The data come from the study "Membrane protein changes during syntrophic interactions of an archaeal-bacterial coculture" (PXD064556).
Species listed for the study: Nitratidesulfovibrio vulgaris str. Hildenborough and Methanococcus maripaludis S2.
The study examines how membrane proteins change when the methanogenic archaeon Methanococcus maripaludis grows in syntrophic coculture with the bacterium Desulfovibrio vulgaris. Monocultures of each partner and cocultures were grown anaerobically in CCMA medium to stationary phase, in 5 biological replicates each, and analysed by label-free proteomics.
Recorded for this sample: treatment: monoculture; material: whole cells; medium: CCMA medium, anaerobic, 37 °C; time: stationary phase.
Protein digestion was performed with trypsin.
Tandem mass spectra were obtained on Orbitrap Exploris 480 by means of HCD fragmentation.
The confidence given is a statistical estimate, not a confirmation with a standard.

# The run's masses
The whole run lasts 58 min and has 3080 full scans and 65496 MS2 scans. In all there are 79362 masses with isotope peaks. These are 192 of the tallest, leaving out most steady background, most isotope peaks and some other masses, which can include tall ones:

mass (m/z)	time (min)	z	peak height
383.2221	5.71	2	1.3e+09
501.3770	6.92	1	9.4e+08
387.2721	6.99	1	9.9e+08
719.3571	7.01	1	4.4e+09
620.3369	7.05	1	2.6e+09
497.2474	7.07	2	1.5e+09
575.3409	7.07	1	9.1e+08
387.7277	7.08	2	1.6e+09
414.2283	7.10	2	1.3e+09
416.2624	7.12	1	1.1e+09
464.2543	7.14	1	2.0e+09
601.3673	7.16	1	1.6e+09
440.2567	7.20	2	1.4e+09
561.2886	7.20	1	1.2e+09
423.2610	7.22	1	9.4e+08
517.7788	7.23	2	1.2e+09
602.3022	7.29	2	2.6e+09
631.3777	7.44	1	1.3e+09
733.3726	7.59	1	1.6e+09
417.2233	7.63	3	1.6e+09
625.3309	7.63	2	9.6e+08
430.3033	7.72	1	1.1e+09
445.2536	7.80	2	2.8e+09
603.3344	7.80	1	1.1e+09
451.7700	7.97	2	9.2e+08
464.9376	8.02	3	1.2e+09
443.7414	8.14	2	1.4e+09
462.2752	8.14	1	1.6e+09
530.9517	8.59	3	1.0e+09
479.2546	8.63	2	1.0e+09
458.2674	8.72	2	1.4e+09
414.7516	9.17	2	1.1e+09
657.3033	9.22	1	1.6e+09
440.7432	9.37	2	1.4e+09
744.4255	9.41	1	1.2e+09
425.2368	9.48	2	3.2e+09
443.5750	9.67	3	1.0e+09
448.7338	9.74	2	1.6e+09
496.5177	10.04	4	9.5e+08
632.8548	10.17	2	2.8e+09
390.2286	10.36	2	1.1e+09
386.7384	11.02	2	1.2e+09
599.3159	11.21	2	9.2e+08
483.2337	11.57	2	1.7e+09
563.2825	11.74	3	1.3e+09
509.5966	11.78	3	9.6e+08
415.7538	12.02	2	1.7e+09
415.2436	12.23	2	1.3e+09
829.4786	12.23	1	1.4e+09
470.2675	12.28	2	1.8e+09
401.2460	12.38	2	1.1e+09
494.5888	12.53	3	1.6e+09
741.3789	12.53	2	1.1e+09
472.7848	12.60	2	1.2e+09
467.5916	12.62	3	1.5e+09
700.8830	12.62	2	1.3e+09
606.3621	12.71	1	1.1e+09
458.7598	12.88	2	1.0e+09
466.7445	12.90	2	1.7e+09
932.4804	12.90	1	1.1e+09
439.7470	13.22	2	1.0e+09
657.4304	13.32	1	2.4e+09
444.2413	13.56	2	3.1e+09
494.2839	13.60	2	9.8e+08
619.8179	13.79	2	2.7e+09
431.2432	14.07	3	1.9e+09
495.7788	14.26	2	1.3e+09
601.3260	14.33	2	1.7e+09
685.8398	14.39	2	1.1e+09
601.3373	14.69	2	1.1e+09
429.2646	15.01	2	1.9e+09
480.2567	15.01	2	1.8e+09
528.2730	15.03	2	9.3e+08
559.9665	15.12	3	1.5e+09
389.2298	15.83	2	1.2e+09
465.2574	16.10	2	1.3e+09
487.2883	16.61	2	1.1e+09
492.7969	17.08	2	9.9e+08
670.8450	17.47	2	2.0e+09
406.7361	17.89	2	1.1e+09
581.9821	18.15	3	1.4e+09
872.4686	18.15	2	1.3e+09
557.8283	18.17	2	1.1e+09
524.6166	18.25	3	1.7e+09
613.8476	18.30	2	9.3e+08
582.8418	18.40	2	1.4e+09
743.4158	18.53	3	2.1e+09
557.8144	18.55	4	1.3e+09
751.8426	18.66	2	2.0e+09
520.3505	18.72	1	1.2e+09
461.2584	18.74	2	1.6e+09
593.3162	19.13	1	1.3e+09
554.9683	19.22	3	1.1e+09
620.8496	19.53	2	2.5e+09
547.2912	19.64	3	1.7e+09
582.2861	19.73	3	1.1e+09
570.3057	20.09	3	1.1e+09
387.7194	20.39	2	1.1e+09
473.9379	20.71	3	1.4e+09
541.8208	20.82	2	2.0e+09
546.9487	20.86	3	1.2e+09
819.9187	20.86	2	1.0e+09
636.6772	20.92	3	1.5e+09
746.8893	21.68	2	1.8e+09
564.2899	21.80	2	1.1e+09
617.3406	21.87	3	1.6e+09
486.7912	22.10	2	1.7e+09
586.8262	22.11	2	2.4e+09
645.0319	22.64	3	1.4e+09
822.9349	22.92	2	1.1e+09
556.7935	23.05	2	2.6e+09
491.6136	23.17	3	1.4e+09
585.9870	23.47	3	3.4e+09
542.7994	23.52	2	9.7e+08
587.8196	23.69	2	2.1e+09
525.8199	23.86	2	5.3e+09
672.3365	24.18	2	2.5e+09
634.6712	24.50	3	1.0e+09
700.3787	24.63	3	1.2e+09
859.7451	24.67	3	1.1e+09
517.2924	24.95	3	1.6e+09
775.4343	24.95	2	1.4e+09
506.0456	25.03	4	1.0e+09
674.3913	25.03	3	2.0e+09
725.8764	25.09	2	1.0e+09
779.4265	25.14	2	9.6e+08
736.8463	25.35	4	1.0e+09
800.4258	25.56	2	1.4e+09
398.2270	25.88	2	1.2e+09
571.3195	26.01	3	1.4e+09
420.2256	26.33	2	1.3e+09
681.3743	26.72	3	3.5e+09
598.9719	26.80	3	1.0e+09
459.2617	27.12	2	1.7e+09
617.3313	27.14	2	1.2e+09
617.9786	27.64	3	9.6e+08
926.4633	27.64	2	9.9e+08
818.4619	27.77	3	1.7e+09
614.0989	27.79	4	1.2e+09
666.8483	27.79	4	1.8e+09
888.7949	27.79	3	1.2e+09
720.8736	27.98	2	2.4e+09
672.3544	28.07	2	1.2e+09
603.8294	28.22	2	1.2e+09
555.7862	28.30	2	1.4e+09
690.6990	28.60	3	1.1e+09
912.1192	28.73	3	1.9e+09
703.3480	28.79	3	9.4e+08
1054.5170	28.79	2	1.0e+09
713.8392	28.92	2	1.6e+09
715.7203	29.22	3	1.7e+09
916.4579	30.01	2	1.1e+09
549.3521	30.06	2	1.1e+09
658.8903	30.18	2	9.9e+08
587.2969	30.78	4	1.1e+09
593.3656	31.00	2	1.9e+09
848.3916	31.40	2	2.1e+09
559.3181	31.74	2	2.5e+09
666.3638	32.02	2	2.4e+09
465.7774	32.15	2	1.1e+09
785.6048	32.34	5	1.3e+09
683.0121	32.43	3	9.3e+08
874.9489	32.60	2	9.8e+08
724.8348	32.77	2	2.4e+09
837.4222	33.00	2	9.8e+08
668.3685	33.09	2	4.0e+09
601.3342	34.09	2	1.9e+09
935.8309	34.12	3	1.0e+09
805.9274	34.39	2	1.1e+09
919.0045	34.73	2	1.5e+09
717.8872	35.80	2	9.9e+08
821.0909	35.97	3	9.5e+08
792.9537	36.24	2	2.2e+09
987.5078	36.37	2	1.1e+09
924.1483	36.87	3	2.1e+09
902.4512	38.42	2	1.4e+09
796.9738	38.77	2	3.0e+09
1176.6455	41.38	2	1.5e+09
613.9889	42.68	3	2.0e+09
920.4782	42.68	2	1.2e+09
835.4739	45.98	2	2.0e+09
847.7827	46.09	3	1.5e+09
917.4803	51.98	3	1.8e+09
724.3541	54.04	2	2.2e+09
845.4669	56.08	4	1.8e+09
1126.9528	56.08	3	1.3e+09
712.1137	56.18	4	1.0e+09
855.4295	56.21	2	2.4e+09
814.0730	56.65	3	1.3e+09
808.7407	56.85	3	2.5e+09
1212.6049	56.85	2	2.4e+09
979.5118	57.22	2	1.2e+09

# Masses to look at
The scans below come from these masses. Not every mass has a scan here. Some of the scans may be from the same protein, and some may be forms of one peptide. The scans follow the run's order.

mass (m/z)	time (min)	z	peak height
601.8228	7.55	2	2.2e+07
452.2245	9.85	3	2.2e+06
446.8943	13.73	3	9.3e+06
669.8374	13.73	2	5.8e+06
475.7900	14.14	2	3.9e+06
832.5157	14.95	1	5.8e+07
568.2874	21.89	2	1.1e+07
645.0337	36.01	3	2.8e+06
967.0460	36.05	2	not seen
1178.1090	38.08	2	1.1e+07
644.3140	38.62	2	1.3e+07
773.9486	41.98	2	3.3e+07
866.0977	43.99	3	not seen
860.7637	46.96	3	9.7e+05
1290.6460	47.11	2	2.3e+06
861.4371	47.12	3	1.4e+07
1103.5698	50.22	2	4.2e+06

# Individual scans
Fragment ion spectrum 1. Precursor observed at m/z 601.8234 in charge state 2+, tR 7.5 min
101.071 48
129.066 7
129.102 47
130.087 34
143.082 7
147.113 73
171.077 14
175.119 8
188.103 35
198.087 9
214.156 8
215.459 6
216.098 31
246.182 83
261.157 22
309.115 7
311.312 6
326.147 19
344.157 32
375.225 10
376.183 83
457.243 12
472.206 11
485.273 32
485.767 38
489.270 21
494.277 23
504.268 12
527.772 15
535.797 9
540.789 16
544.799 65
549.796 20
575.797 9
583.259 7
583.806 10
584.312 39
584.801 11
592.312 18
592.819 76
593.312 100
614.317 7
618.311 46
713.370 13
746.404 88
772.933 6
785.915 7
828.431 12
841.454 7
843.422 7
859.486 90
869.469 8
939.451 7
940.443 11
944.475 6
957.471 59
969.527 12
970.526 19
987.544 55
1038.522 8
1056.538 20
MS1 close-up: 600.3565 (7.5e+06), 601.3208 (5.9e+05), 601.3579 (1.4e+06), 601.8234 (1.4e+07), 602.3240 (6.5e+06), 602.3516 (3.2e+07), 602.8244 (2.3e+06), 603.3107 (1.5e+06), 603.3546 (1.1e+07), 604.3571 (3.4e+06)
Matches:
- NTQIKNEEVK: 99%
From: Phytoene dehydrogenase-like protein (MMP0146, Q6M0X2)
Peaks accounted for:
101.071 immonium Q
129.102 y1-H2O
130.087 y1-NH3
147.113 y1
188.103 a2
198.087 b2-H2O
216.098 b2
246.182 y2
326.147 b3-H2O
344.157 b3
375.225 y3
457.243 b4
472.206 internal NEEV
485.273 y8-H2O++
485.767 y8-NH3++
494.277 y8++
504.268 y4
535.797 y9-H2O++
544.799 y9++
592.819 precursor-H2O++
593.312 precursor-NH3++
618.311 y5
746.404 y6
828.431 b7
859.486 y7
939.451 b8-H2O
940.443 b8-NH3
957.471 b8
969.527 y8-H2O
970.526 y8-NH3
987.544 y8
1038.522 b9-H2O
1056.538 b9

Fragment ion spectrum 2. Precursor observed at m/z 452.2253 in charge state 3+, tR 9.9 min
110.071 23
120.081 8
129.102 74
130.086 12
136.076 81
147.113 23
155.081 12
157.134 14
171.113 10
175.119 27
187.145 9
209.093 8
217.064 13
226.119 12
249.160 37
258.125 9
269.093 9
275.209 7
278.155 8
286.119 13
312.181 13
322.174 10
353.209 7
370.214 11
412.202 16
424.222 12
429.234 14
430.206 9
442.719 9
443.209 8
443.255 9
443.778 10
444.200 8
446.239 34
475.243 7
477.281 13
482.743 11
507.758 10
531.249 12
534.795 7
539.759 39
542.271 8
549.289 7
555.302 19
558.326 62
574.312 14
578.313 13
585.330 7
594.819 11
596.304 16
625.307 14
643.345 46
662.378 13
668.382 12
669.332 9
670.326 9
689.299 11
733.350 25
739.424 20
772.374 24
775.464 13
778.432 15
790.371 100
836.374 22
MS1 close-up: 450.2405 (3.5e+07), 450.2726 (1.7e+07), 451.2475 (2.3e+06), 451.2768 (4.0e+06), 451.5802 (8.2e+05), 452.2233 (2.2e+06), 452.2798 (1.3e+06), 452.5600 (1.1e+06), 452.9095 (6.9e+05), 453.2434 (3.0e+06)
Matches:
- YINKFM[Oxidation]TEHR: 99%
From: Phytoene dehydrogenase-like protein (MMP0146, Q6M0X2)
Peaks accounted for:
110.071 immonium H
120.081 immonium F
136.076 immonium Y
175.119 y1
249.160 a2
312.181 y2
482.743 y7++
507.758 y8-CH4SO++
531.249 y8-NH3++
539.759 y8++
542.271 y4
596.304 y9++
625.307 y5-CH4SO
689.299 y5
772.374 y6-CH4SO
836.374 y6

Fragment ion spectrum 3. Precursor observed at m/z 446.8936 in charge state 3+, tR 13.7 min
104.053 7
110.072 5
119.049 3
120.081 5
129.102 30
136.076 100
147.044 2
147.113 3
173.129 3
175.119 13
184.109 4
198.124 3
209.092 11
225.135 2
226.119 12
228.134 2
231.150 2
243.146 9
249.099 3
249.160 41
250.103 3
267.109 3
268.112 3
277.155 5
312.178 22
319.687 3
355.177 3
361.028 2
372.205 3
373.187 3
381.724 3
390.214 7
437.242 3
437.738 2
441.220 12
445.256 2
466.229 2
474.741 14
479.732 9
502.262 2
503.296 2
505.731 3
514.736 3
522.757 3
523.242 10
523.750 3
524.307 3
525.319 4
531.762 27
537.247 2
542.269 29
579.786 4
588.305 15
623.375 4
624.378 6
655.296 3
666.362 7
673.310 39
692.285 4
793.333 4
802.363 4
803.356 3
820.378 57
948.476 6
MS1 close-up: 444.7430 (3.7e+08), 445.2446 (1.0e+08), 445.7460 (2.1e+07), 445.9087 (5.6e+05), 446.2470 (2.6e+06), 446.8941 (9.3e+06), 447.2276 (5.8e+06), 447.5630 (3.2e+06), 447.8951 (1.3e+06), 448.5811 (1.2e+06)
Relative to scan 2, this peptide measures about 16.00 Da lighter. Recurring here: that scan's y1, y2 and y4. Moved by the same mass, divided by the ion's charge: that scan's y5 to 673.310, y6 to 820.378, y7++ to 474.741, y8++ to 531.762, y9++ to 588.305.
Matches:
- YINKFMTEHR: 99%
From: Phytoene dehydrogenase-like protein (MMP0146, Q6M0X2)
Peaks accounted for:
104.053 immonium M
110.072 immonium H
120.081 immonium F
136.076 immonium Y
175.119 y1
228.134 internal IN
243.146 internal NK
249.099 internal EH-H2O
249.160 a2
267.109 internal EH
277.155 b2
312.178 y2
373.187 b3-H2O
390.214 internal NKF
441.220 y3
466.229 y7-NH3++
474.741 y7++
502.262 b4-NH3
503.296 internal INKF
522.757 y8-H2O++
531.762 y8++
542.269 y4
579.786 y9-NH3++
588.305 y9++
655.296 y5-H2O
666.362 b5
673.310 y5
802.363 y6-H2O
803.356 y6-NH3
820.378 y6
948.476 y7

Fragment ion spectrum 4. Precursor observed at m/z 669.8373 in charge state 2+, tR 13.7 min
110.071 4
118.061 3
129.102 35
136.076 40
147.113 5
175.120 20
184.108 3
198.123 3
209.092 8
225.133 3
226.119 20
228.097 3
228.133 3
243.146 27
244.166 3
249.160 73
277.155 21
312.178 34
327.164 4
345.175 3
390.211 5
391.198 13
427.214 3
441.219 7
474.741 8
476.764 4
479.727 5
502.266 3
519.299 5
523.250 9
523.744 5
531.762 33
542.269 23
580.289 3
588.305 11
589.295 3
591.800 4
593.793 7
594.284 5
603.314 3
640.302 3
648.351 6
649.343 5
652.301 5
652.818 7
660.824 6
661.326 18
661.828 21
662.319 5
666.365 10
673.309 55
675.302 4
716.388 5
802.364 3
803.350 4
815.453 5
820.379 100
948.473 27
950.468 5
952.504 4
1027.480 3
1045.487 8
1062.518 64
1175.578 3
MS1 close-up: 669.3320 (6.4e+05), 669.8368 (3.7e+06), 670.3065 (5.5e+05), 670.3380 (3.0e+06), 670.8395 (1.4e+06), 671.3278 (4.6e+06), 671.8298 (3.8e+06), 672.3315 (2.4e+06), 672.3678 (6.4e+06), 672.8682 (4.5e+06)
Same neutral mass as scan 3, in a different charge state and at about the same time. Shared peaks include scan 3's y3, y4, y5, y6, y7, y7++, y8++ and y9++.
Matches:
- YINKFMTEHR: 99%
From: Phytoene dehydrogenase-like protein (MMP0146, Q6M0X2)
Peaks accounted for:
110.071 immonium H
136.076 immonium Y
175.120 y1
228.133 internal IN
243.146 internal NK
249.160 a2
277.155 b2
312.178 y2
390.211 internal NKF
391.198 b3
441.219 y3
474.741 y7++
502.266 b4-NH3
519.299 b4
523.250 y8-NH3++
531.762 y8++
542.269 y4
588.305 y9++
648.351 b5-H2O
661.326 precursor-NH3++
661.828 precursor-NH3++ isotope
666.365 b5
673.309 y5
802.364 y6-H2O
803.350 y6-NH3
820.379 y6
948.473 y7
1045.487 y8-NH3
1062.518 y8

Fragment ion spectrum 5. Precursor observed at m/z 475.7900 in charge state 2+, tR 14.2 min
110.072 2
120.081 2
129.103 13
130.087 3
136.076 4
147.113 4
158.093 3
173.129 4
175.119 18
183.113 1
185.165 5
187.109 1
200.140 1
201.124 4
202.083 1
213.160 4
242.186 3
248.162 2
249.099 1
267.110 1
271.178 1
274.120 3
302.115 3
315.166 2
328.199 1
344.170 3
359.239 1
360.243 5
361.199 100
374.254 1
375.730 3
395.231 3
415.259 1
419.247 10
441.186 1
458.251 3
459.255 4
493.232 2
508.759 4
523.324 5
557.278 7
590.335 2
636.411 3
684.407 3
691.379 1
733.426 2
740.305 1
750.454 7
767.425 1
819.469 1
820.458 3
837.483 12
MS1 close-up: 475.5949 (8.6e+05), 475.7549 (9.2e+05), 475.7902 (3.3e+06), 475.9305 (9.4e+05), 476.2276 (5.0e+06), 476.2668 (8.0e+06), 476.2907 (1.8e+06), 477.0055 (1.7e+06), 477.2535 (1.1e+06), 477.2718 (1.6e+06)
Matches:
- LSNIKFTK: 99%
From: Phytoene dehydrogenase-like protein (MMP0146, Q6M0X2)
Peaks accounted for:
120.081 immonium F
129.103 y1-H2O
130.087 y1-NH3
147.113 y1
173.129 a2
183.113 b2-H2O
201.124 b2
248.162 y2
315.166 b3
375.730 y6++
395.231 y3
419.247 y7++
523.324 y4
636.411 y5
733.426 y6-NH3
750.454 y6
819.469 y7-H2O
820.458 y7-NH3
837.483 y7

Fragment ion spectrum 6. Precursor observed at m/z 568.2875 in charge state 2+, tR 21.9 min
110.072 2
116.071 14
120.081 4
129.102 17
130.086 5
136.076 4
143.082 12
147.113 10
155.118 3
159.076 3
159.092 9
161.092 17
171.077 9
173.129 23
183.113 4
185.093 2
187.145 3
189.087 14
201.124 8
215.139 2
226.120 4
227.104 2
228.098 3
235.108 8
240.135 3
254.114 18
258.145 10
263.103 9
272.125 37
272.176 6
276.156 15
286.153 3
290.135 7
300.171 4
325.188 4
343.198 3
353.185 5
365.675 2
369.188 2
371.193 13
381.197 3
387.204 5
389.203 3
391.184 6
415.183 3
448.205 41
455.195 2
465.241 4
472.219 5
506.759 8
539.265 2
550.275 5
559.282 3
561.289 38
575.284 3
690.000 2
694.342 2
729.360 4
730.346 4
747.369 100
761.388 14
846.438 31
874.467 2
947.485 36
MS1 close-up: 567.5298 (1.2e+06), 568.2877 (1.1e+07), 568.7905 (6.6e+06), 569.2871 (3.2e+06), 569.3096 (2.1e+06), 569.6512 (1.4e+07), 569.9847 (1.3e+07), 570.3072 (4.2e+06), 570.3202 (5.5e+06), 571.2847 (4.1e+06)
Matches:
- STTVWIGDEK: 99%
From: Phytoene dehydrogenase-like protein (MMP0146, Q6M0X2)
Peaks accounted for:
129.102 y1-H2O
130.086 y1-NH3
147.113 y1
159.092 immonium W
161.092 a2
171.077 b2-H2O
173.129 internal TV-CO
183.113 internal TV-H2O
189.087 b2
201.124 internal TV
258.145 y2-H2O
272.125 b3-H2O
272.176 internal WI-CO
276.156 y2
286.153 internal VW
290.135 b3
300.171 internal WI
365.675 y6-NH3++
371.193 b4-H2O
387.204 internal TVW
389.203 b4
391.184 y3
415.183 internal IGDE
448.205 y4
465.241 y8-H2O++
472.219 internal WIGD
559.282 precursor-H2O++
561.289 y5
575.284 b5
729.360 y6-H2O
730.346 y6-NH3
747.369 y6
846.438 y7
947.485 y8

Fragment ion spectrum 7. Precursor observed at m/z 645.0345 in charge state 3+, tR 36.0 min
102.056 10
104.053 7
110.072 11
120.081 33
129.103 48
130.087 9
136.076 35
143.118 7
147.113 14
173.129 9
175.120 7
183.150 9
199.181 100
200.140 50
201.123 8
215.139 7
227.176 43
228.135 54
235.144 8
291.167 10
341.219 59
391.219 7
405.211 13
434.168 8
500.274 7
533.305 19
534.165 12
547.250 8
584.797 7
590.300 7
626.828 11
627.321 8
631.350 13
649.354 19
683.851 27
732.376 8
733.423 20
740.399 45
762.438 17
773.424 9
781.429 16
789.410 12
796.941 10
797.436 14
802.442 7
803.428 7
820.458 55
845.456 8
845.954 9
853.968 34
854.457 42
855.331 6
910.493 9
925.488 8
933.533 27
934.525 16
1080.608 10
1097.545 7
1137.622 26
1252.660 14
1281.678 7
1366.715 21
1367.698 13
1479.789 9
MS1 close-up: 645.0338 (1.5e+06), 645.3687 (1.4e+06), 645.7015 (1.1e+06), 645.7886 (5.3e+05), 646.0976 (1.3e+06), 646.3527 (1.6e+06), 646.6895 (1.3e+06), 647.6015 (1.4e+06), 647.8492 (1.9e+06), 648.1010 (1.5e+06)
Matches:
- IINILNDGFISSIKNGSK: 99%
From: Phytoene dehydrogenase-like protein (MMP0146, Q6M0X2)
Peaks accounted for:
120.081 immonium F
129.103 y1-H2O
130.087 y1-NH3
147.113 y1
173.129 internal IS-CO
199.181 a2
200.140 internal IN-CO
201.123 internal IS
227.176 b2
228.135 internal IN
291.167 y3
341.219 b3
405.211 y4
434.168 internal NDGF
533.305 y5
626.828 y12++
683.851 y13++
733.423 y7
740.399 y14++
796.941 y15++
797.436 y15++ isotope
802.442 y8-H2O
803.428 y8-NH3
820.458 y8
845.456 y16-NH3++
845.954 y16-NH3++ isotope
853.968 y16++
910.493 y17++
933.533 y9
1080.608 y10
1137.622 y11
1252.660 y12
1366.715 y13
1479.789 y14

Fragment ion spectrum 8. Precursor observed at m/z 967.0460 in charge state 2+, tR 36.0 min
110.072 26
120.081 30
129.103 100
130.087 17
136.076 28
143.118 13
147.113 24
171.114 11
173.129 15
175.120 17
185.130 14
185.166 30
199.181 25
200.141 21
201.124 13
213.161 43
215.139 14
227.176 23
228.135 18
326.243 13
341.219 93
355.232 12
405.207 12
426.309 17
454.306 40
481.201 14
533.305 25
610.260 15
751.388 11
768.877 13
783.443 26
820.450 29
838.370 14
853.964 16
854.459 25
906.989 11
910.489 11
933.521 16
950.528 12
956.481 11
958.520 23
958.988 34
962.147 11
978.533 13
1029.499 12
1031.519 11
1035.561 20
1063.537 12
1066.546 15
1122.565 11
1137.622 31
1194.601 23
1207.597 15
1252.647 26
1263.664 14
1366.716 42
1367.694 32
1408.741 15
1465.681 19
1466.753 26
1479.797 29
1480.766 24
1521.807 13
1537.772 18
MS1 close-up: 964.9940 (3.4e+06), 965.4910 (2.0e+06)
The same neutral mass as scan 7, in a different charge state and at about the same time. Shared peaks include scan 7's y8, y9, y11, y12, y13, y14, y16++ and y17++.
Matches:
- IINILNDGFISSIKNGSK: 99%
From: Phytoene dehydrogenase-like protein (MMP0146, Q6M0X2)
Peaks accounted for:
120.081 immonium F
129.103 y1-H2O
130.087 y1-NH3
147.113 y1
199.181 a2
227.176 b2
341.219 b3
405.207 y4
426.309 a4
454.306 b4
533.305 y5
820.450 y8
853.964 y16++
854.459 y16++ isotope
910.489 y17++
933.521 y9
958.520 precursor-NH3++
1137.622 y11
1252.647 y12
1366.716 y13
1479.797 y14

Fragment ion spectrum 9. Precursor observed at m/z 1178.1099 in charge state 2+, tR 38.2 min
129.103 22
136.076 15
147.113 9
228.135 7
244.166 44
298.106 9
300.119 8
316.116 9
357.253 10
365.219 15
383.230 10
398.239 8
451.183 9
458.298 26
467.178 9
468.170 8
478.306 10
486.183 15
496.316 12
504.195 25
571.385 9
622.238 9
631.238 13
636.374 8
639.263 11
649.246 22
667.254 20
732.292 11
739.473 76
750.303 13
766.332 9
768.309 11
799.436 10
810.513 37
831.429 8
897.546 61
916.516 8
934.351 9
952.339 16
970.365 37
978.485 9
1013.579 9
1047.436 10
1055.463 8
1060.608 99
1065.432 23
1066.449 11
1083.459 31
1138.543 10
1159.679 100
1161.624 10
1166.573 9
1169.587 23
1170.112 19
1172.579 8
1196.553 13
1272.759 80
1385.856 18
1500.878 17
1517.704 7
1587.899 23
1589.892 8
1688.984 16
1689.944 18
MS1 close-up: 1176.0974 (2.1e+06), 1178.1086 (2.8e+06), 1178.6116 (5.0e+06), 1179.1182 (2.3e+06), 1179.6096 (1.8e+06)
Matches:
- TSEGEYTSDIIVYSAPAITLPK: 99%
From: Phytoene dehydrogenase-like protein (MMP0146, Q6M0X2)
Peaks accounted for:
129.103 y1-H2O
136.076 immonium Y
147.113 y1
244.166 y2
298.106 internal EGE-H2O
300.119 b3-H2O
316.116 internal EGE
357.253 y3
383.230 internal PAIT
451.183 internal GEYT
458.298 y4
467.178 internal YTSD
486.183 b5-H2O
496.316 internal PAITL
504.195 b5
571.385 y5
639.263 a6
649.246 b6-H2O
667.254 b6
739.473 y7
750.303 b7-H2O
768.309 b7
810.513 y8
897.546 y9
970.365 b9
1055.463 a10
1060.608 y10
1065.432 b10-H2O
1083.459 b10
1159.679 y11
1169.587 precursor-NH3++
1196.553 b11
1272.759 y12
1385.856 y13
1500.878 y14
1587.899 y15

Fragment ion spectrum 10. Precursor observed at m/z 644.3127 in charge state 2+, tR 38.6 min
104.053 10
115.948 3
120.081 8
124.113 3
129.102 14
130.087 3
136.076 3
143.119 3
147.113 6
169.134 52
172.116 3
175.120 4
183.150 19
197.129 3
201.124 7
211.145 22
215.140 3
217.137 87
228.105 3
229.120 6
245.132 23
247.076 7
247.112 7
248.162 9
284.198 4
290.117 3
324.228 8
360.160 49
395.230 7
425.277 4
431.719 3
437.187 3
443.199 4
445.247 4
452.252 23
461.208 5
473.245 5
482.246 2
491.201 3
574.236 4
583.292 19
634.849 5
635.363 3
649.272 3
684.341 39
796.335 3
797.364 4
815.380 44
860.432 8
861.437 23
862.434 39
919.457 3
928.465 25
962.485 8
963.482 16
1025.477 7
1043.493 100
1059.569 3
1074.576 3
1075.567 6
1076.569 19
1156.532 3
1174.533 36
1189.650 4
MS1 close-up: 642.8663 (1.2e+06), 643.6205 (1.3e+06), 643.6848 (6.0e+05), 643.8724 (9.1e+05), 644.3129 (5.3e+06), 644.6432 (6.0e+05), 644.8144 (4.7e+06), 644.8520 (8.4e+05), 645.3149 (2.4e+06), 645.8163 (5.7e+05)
Matches:
- IMDLMTMGFTK: 99%
From: Phytoene dehydrogenase-like protein (MMP0146, Q6M0X2)
Peaks accounted for:
104.053 immonium M
120.081 immonium F
129.102 y1-H2O
130.087 y1-NH3
147.113 y1
201.124 internal DL-CO
217.137 a2
229.120 internal DL
245.132 b2
247.076 internal MD
248.162 y2
290.117 internal TMG
360.160 b3
395.230 y3
437.187 internal TMGF
445.247 a4
452.252 y4
461.208 internal DLMT
473.245 b4
491.201 internal MDLM
583.292 y5
684.341 y6
797.364 y7-H2O
815.380 y7
928.465 y8
1025.477 y9-H2O
1043.493 y9
1156.532 y10-H2O
1174.533 y10

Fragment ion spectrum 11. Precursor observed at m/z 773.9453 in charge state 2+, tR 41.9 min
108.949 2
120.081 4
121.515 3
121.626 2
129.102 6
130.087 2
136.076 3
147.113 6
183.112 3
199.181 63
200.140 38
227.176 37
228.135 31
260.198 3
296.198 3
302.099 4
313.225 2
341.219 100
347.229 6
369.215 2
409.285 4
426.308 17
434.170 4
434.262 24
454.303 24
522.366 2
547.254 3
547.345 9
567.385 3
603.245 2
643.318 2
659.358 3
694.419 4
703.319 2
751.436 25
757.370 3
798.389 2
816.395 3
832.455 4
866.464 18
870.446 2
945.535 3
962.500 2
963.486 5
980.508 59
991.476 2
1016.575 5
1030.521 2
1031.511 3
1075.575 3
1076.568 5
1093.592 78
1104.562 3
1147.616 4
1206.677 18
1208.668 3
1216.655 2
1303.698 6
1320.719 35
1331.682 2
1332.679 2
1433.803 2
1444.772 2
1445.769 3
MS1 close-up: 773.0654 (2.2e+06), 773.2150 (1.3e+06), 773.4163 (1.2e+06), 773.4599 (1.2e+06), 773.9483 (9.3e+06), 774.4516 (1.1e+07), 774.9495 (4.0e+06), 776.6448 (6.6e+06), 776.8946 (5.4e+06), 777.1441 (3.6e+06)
Against scan 8, the neutral mass is about 386.20 Da lighter. Recurring here: that scan's b2, b3, b4 and y1. Shifted by that mass: that scan's y11 to 751.436 (y7 here), y12 to 866.464 (y8 here), y13 to 980.508 (y9 here), y14 to 1093.592 (y10 here).
Matches:
- IINILNDGFISSIK: 99%
From: Phytoene dehydrogenase-like protein (MMP0146, Q6M0X2)
Peaks accounted for:
120.081 immonium F
129.102 y1-H2O
130.087 y1-NH3
147.113 y1
199.181 a2
200.140 internal IN-CO
227.176 b2
228.135 internal IN
260.198 y2
313.225 a3
341.219 b3
347.229 y3
426.308 a4
434.170 internal NDGF
434.262 y4
454.303 b4
547.345 y5
567.385 b5
694.419 y6
751.436 y7
866.464 y8
962.500 y9-H2O
963.486 y9-NH3
980.508 y9
1075.575 y10-H2O
1076.568 y10-NH3
1093.592 y10
1206.677 y11
1303.698 y12-NH3
1320.719 y12
1433.803 y13

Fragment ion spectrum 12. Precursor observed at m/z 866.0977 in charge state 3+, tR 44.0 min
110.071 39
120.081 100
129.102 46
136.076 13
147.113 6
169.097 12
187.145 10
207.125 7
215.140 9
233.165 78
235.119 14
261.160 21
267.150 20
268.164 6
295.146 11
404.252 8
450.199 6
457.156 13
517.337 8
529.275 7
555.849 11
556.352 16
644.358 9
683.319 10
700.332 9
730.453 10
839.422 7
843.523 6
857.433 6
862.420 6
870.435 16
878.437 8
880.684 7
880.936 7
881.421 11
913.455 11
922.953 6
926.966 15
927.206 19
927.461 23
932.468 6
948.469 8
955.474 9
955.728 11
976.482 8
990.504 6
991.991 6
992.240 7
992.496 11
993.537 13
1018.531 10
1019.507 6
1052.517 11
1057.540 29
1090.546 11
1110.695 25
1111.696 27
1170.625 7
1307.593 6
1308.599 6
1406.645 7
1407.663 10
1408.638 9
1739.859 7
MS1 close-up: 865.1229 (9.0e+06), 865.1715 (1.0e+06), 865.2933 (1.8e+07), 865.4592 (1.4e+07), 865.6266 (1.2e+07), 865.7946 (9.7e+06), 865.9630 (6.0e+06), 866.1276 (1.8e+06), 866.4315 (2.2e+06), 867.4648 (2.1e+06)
Matches:
- FFTGAGYIPEDDILPFIYKDM[Oxidation]K: 90%
From: Phytoene dehydrogenase-like protein (MMP0146, Q6M0X2)
Peaks accounted for:
120.081 immonium F
129.102 y1-H2O
136.076 immonium Y
147.113 y1
267.150 a2
295.146 b2
457.156 internal PEDD
529.275 y8++
700.332 y5
870.435 y14++
993.537 y8-CH4SO
1057.540 y8
1170.625 y9
1408.638 b13-H2O
1739.859 y14

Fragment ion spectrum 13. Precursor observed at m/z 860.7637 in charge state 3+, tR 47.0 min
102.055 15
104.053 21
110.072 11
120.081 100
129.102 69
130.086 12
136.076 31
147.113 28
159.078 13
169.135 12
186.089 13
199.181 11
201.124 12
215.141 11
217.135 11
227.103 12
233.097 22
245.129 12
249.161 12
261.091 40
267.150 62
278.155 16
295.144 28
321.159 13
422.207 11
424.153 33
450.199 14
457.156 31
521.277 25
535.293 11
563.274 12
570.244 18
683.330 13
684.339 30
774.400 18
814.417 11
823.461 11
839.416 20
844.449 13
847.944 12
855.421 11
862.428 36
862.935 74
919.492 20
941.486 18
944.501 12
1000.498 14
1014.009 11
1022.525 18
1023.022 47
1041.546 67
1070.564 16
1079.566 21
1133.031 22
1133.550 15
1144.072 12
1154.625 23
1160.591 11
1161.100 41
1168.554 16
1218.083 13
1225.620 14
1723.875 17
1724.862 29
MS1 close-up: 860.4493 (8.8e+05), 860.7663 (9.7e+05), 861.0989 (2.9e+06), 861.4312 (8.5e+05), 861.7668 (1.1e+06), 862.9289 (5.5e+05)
Compared with scan 12, the neutral mass is about 16.00 Da lighter. The peaks in common include scan 12's b2 and y1. Moved by the same mass, divided by the ion's charge: that scan's y5 to 684.339, y8 to 1041.546, y9 to 1154.625, y14 to 1723.875, y14++ to 862.428.
Matches:
- FFTGAGYIPEDDILPFIYKDMK: 90%
From: Phytoene dehydrogenase-like protein (MMP0146, Q6M0X2)
Peaks accounted for:
102.055 immonium E
104.053 immonium M
120.081 immonium F
129.102 y1-H2O
130.086 y1-NH3
136.076 immonium Y
147.113 y1
186.089 internal GAG
267.150 a2
278.155 y2
295.144 b2
457.156 internal PEDD
521.277 y4
570.244 internal PEDDI
683.330 internal PEDDIL
684.339 y5
839.416 b8-H2O
862.428 y14++
862.935 y14++ isotope
944.501 y7
1000.498 y16++
1041.546 y8
1154.625 y9
1723.875 y14

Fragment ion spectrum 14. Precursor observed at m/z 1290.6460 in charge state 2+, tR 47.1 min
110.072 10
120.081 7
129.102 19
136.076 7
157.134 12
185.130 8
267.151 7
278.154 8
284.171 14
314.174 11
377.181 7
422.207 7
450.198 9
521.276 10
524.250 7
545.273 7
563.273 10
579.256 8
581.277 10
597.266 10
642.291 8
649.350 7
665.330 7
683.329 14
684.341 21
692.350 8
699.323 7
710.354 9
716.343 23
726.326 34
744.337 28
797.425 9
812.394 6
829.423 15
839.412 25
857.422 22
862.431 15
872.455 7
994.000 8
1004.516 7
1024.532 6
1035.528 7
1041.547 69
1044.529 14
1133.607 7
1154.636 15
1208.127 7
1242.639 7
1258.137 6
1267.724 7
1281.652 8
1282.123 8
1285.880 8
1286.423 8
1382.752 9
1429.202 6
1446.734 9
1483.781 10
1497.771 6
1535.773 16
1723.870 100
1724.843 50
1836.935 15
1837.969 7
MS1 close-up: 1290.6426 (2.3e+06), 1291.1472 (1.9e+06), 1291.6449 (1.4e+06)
The same neutral mass as scan 13, at another charge and at about the same time. Shared peaks include scan 13's y2, y4, y5, y8, y9, y14 and y14++.
Matches:
- FFTGAGYIPEDDILPFIYKDMK: 99%
From: Phytoene dehydrogenase-like protein (MMP0146, Q6M0X2)
Peaks accounted for:
120.081 immonium F
129.102 y1-H2O
136.076 immonium Y
267.151 a2
278.154 y2
377.181 internal FTGA
521.276 y4
524.250 b5
581.277 b6
683.329 internal PEDDIL
684.341 y5
716.343 a7
726.326 b7-H2O
744.337 b7
797.425 y6
829.423 a8
839.412 b8-H2O
857.422 b8
862.431 y14++
1041.547 y8
1154.636 y9
1267.724 y10
1282.123 precursor-NH3++
1382.752 y11
1497.771 y12
1723.870 y14
1836.935 y15

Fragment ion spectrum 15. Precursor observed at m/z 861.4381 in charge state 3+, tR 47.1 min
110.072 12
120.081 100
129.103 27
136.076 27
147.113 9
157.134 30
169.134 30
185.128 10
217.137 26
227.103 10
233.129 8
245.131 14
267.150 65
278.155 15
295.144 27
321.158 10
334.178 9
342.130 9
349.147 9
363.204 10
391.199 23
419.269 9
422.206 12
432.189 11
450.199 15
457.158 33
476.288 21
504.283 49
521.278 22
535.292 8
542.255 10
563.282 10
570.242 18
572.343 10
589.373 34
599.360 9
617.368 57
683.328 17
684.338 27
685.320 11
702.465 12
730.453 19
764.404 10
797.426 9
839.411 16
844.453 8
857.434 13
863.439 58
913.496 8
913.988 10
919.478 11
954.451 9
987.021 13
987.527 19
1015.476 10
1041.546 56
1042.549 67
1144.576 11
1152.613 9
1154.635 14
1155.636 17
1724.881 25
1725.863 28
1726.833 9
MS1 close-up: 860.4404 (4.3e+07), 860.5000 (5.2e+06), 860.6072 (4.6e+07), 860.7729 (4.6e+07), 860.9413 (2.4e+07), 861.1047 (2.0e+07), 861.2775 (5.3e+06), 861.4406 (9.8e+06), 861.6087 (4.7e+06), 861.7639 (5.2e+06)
Matches:
- FFTGAGYIPEDDILPFIYKDMK at M+2: 90%
From: Phytoene dehydrogenase-like protein (MMP0146, Q6M0X2)
Peaks accounted for:
120.081 immonium F
129.103 y1-H2O
136.076 immonium Y
147.113 y1
267.150 a2
278.155 y2
295.144 b2
334.178 internal GYI
342.130 internal PED
457.158 internal PEDD
521.278 y4
570.242 internal PEDDI
683.328 internal PEDDIL
684.338 y5
764.404 internal PFIYKD
797.426 y6
839.411 b8-H2O
857.434 b8
1041.546 y8
1042.549 y8 isotope
1154.635 y9
1155.636 y9 isotope

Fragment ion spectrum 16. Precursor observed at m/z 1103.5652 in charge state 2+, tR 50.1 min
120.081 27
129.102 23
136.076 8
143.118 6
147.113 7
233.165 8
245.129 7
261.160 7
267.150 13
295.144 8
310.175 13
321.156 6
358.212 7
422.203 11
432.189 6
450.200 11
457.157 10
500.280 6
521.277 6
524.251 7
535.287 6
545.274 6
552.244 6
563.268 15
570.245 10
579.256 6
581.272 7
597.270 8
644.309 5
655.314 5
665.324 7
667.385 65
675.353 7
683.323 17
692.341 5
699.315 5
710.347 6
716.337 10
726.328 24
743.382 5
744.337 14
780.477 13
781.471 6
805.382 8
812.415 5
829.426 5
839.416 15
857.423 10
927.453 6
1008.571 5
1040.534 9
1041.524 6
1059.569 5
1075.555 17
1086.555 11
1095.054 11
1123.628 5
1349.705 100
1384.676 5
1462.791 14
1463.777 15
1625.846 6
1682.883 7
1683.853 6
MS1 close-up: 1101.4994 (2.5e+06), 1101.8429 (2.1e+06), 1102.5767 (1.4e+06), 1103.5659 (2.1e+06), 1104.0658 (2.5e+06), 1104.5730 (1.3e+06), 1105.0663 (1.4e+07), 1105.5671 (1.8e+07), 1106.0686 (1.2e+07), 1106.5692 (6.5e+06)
Relative to scan 13, this peptide measures about 374.15 Da lighter. Shared peaks include that scan's b2 and y1. Moved by the same mass, divided by the ion's charge: scan 13's y8 to 667.385 (y5 here), y9 to 780.477 (y6 here), y14 to 1349.705 (y11 here), y14++ to 675.353 (y11++ here).
Matches:
- FFTGAGYIPEDDILPFIYK: 99%
From: Phytoene dehydrogenase-like protein (MMP0146, Q6M0X2)
Peaks accounted for:
120.081 immonium F
129.102 y1-H2O
136.076 immonium Y
147.113 y1
233.165 internal FI-CO
245.129 internal PF
261.160 internal FI
267.150 a2
295.144 b2
310.175 y2
358.212 internal LPF
457.157 internal PEDD
521.277 internal PFIY
524.251 b5
563.268 b6-H2O
570.245 internal PEDDI
581.272 b6
667.385 y5
675.353 y11++
683.323 internal PEDDIL
716.337 a7
726.328 b7-H2O
744.337 b7
780.477 y6
829.426 a8
839.416 b8-H2O
857.423 b8
1008.571 y8
1095.054 precursor-NH3++
1349.705 y11
1462.791 y12
1625.846 y13
1682.883 y14

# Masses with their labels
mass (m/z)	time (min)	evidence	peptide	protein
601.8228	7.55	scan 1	NTQIKNEEVK	Phytoene dehydrogenase-like protein (Q6M0X2)
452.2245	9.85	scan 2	YINKFM[Oxidation]TEHR	Phytoene dehydrogenase-like protein (Q6M0X2)
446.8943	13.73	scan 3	YINKFMTEHR	Phytoene dehydrogenase-like protein (Q6M0X2)
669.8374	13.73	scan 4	YINKFMTEHR	Phytoene dehydrogenase-like protein (Q6M0X2)
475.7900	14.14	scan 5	LSNIKFTK	Phytoene dehydrogenase-like protein (Q6M0X2)
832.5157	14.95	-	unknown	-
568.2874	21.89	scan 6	STTVWIGDEK	Phytoene dehydrogenase-like protein (Q6M0X2)
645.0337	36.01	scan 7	IINILNDGFISSIKNGSK	Phytoene dehydrogenase-like protein (Q6M0X2)
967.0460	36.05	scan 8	IINILNDGFISSIKNGSK	Phytoene dehydrogenase-like protein (Q6M0X2)
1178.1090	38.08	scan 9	TSEGEYTSDIIVYSAPAITLPK	Phytoene dehydrogenase-like protein (Q6M0X2)
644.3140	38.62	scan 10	IMDLMTMGFTK	Phytoene dehydrogenase-like protein (Q6M0X2)
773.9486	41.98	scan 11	IINILNDGFISSIK	Phytoene dehydrogenase-like protein (Q6M0X2)
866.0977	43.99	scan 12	FFTGAGYIPEDDILPFIYKDM[Oxidation]K	Phytoene dehydrogenase-like protein (Q6M0X2)
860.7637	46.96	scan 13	FFTGAGYIPEDDILPFIYKDMK	Phytoene dehydrogenase-like protein (Q6M0X2)
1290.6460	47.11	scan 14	FFTGAGYIPEDDILPFIYKDMK	Phytoene dehydrogenase-like protein (Q6M0X2)
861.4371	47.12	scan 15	FFTGAGYIPEDDILPFIYKDMK at M+2	Phytoene dehydrogenase-like protein (Q6M0X2)
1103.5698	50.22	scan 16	FFTGAGYIPEDDILPFIYK	Phytoene dehydrogenase-like protein (Q6M0X2)

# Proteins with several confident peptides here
- Scans 1, 2, 3, 4, 5, 6, 7, 8, 9, 10, 11, 12, 13, 14, 15 and 16: 10 peptides of Phytoene dehydrogenase-like protein (MMP0146, Q6M0X2). These scans cover residues 119-129, 170-191, 208-225, 227-236, 260-269, 282-303 and 317-334 of its 468 residues.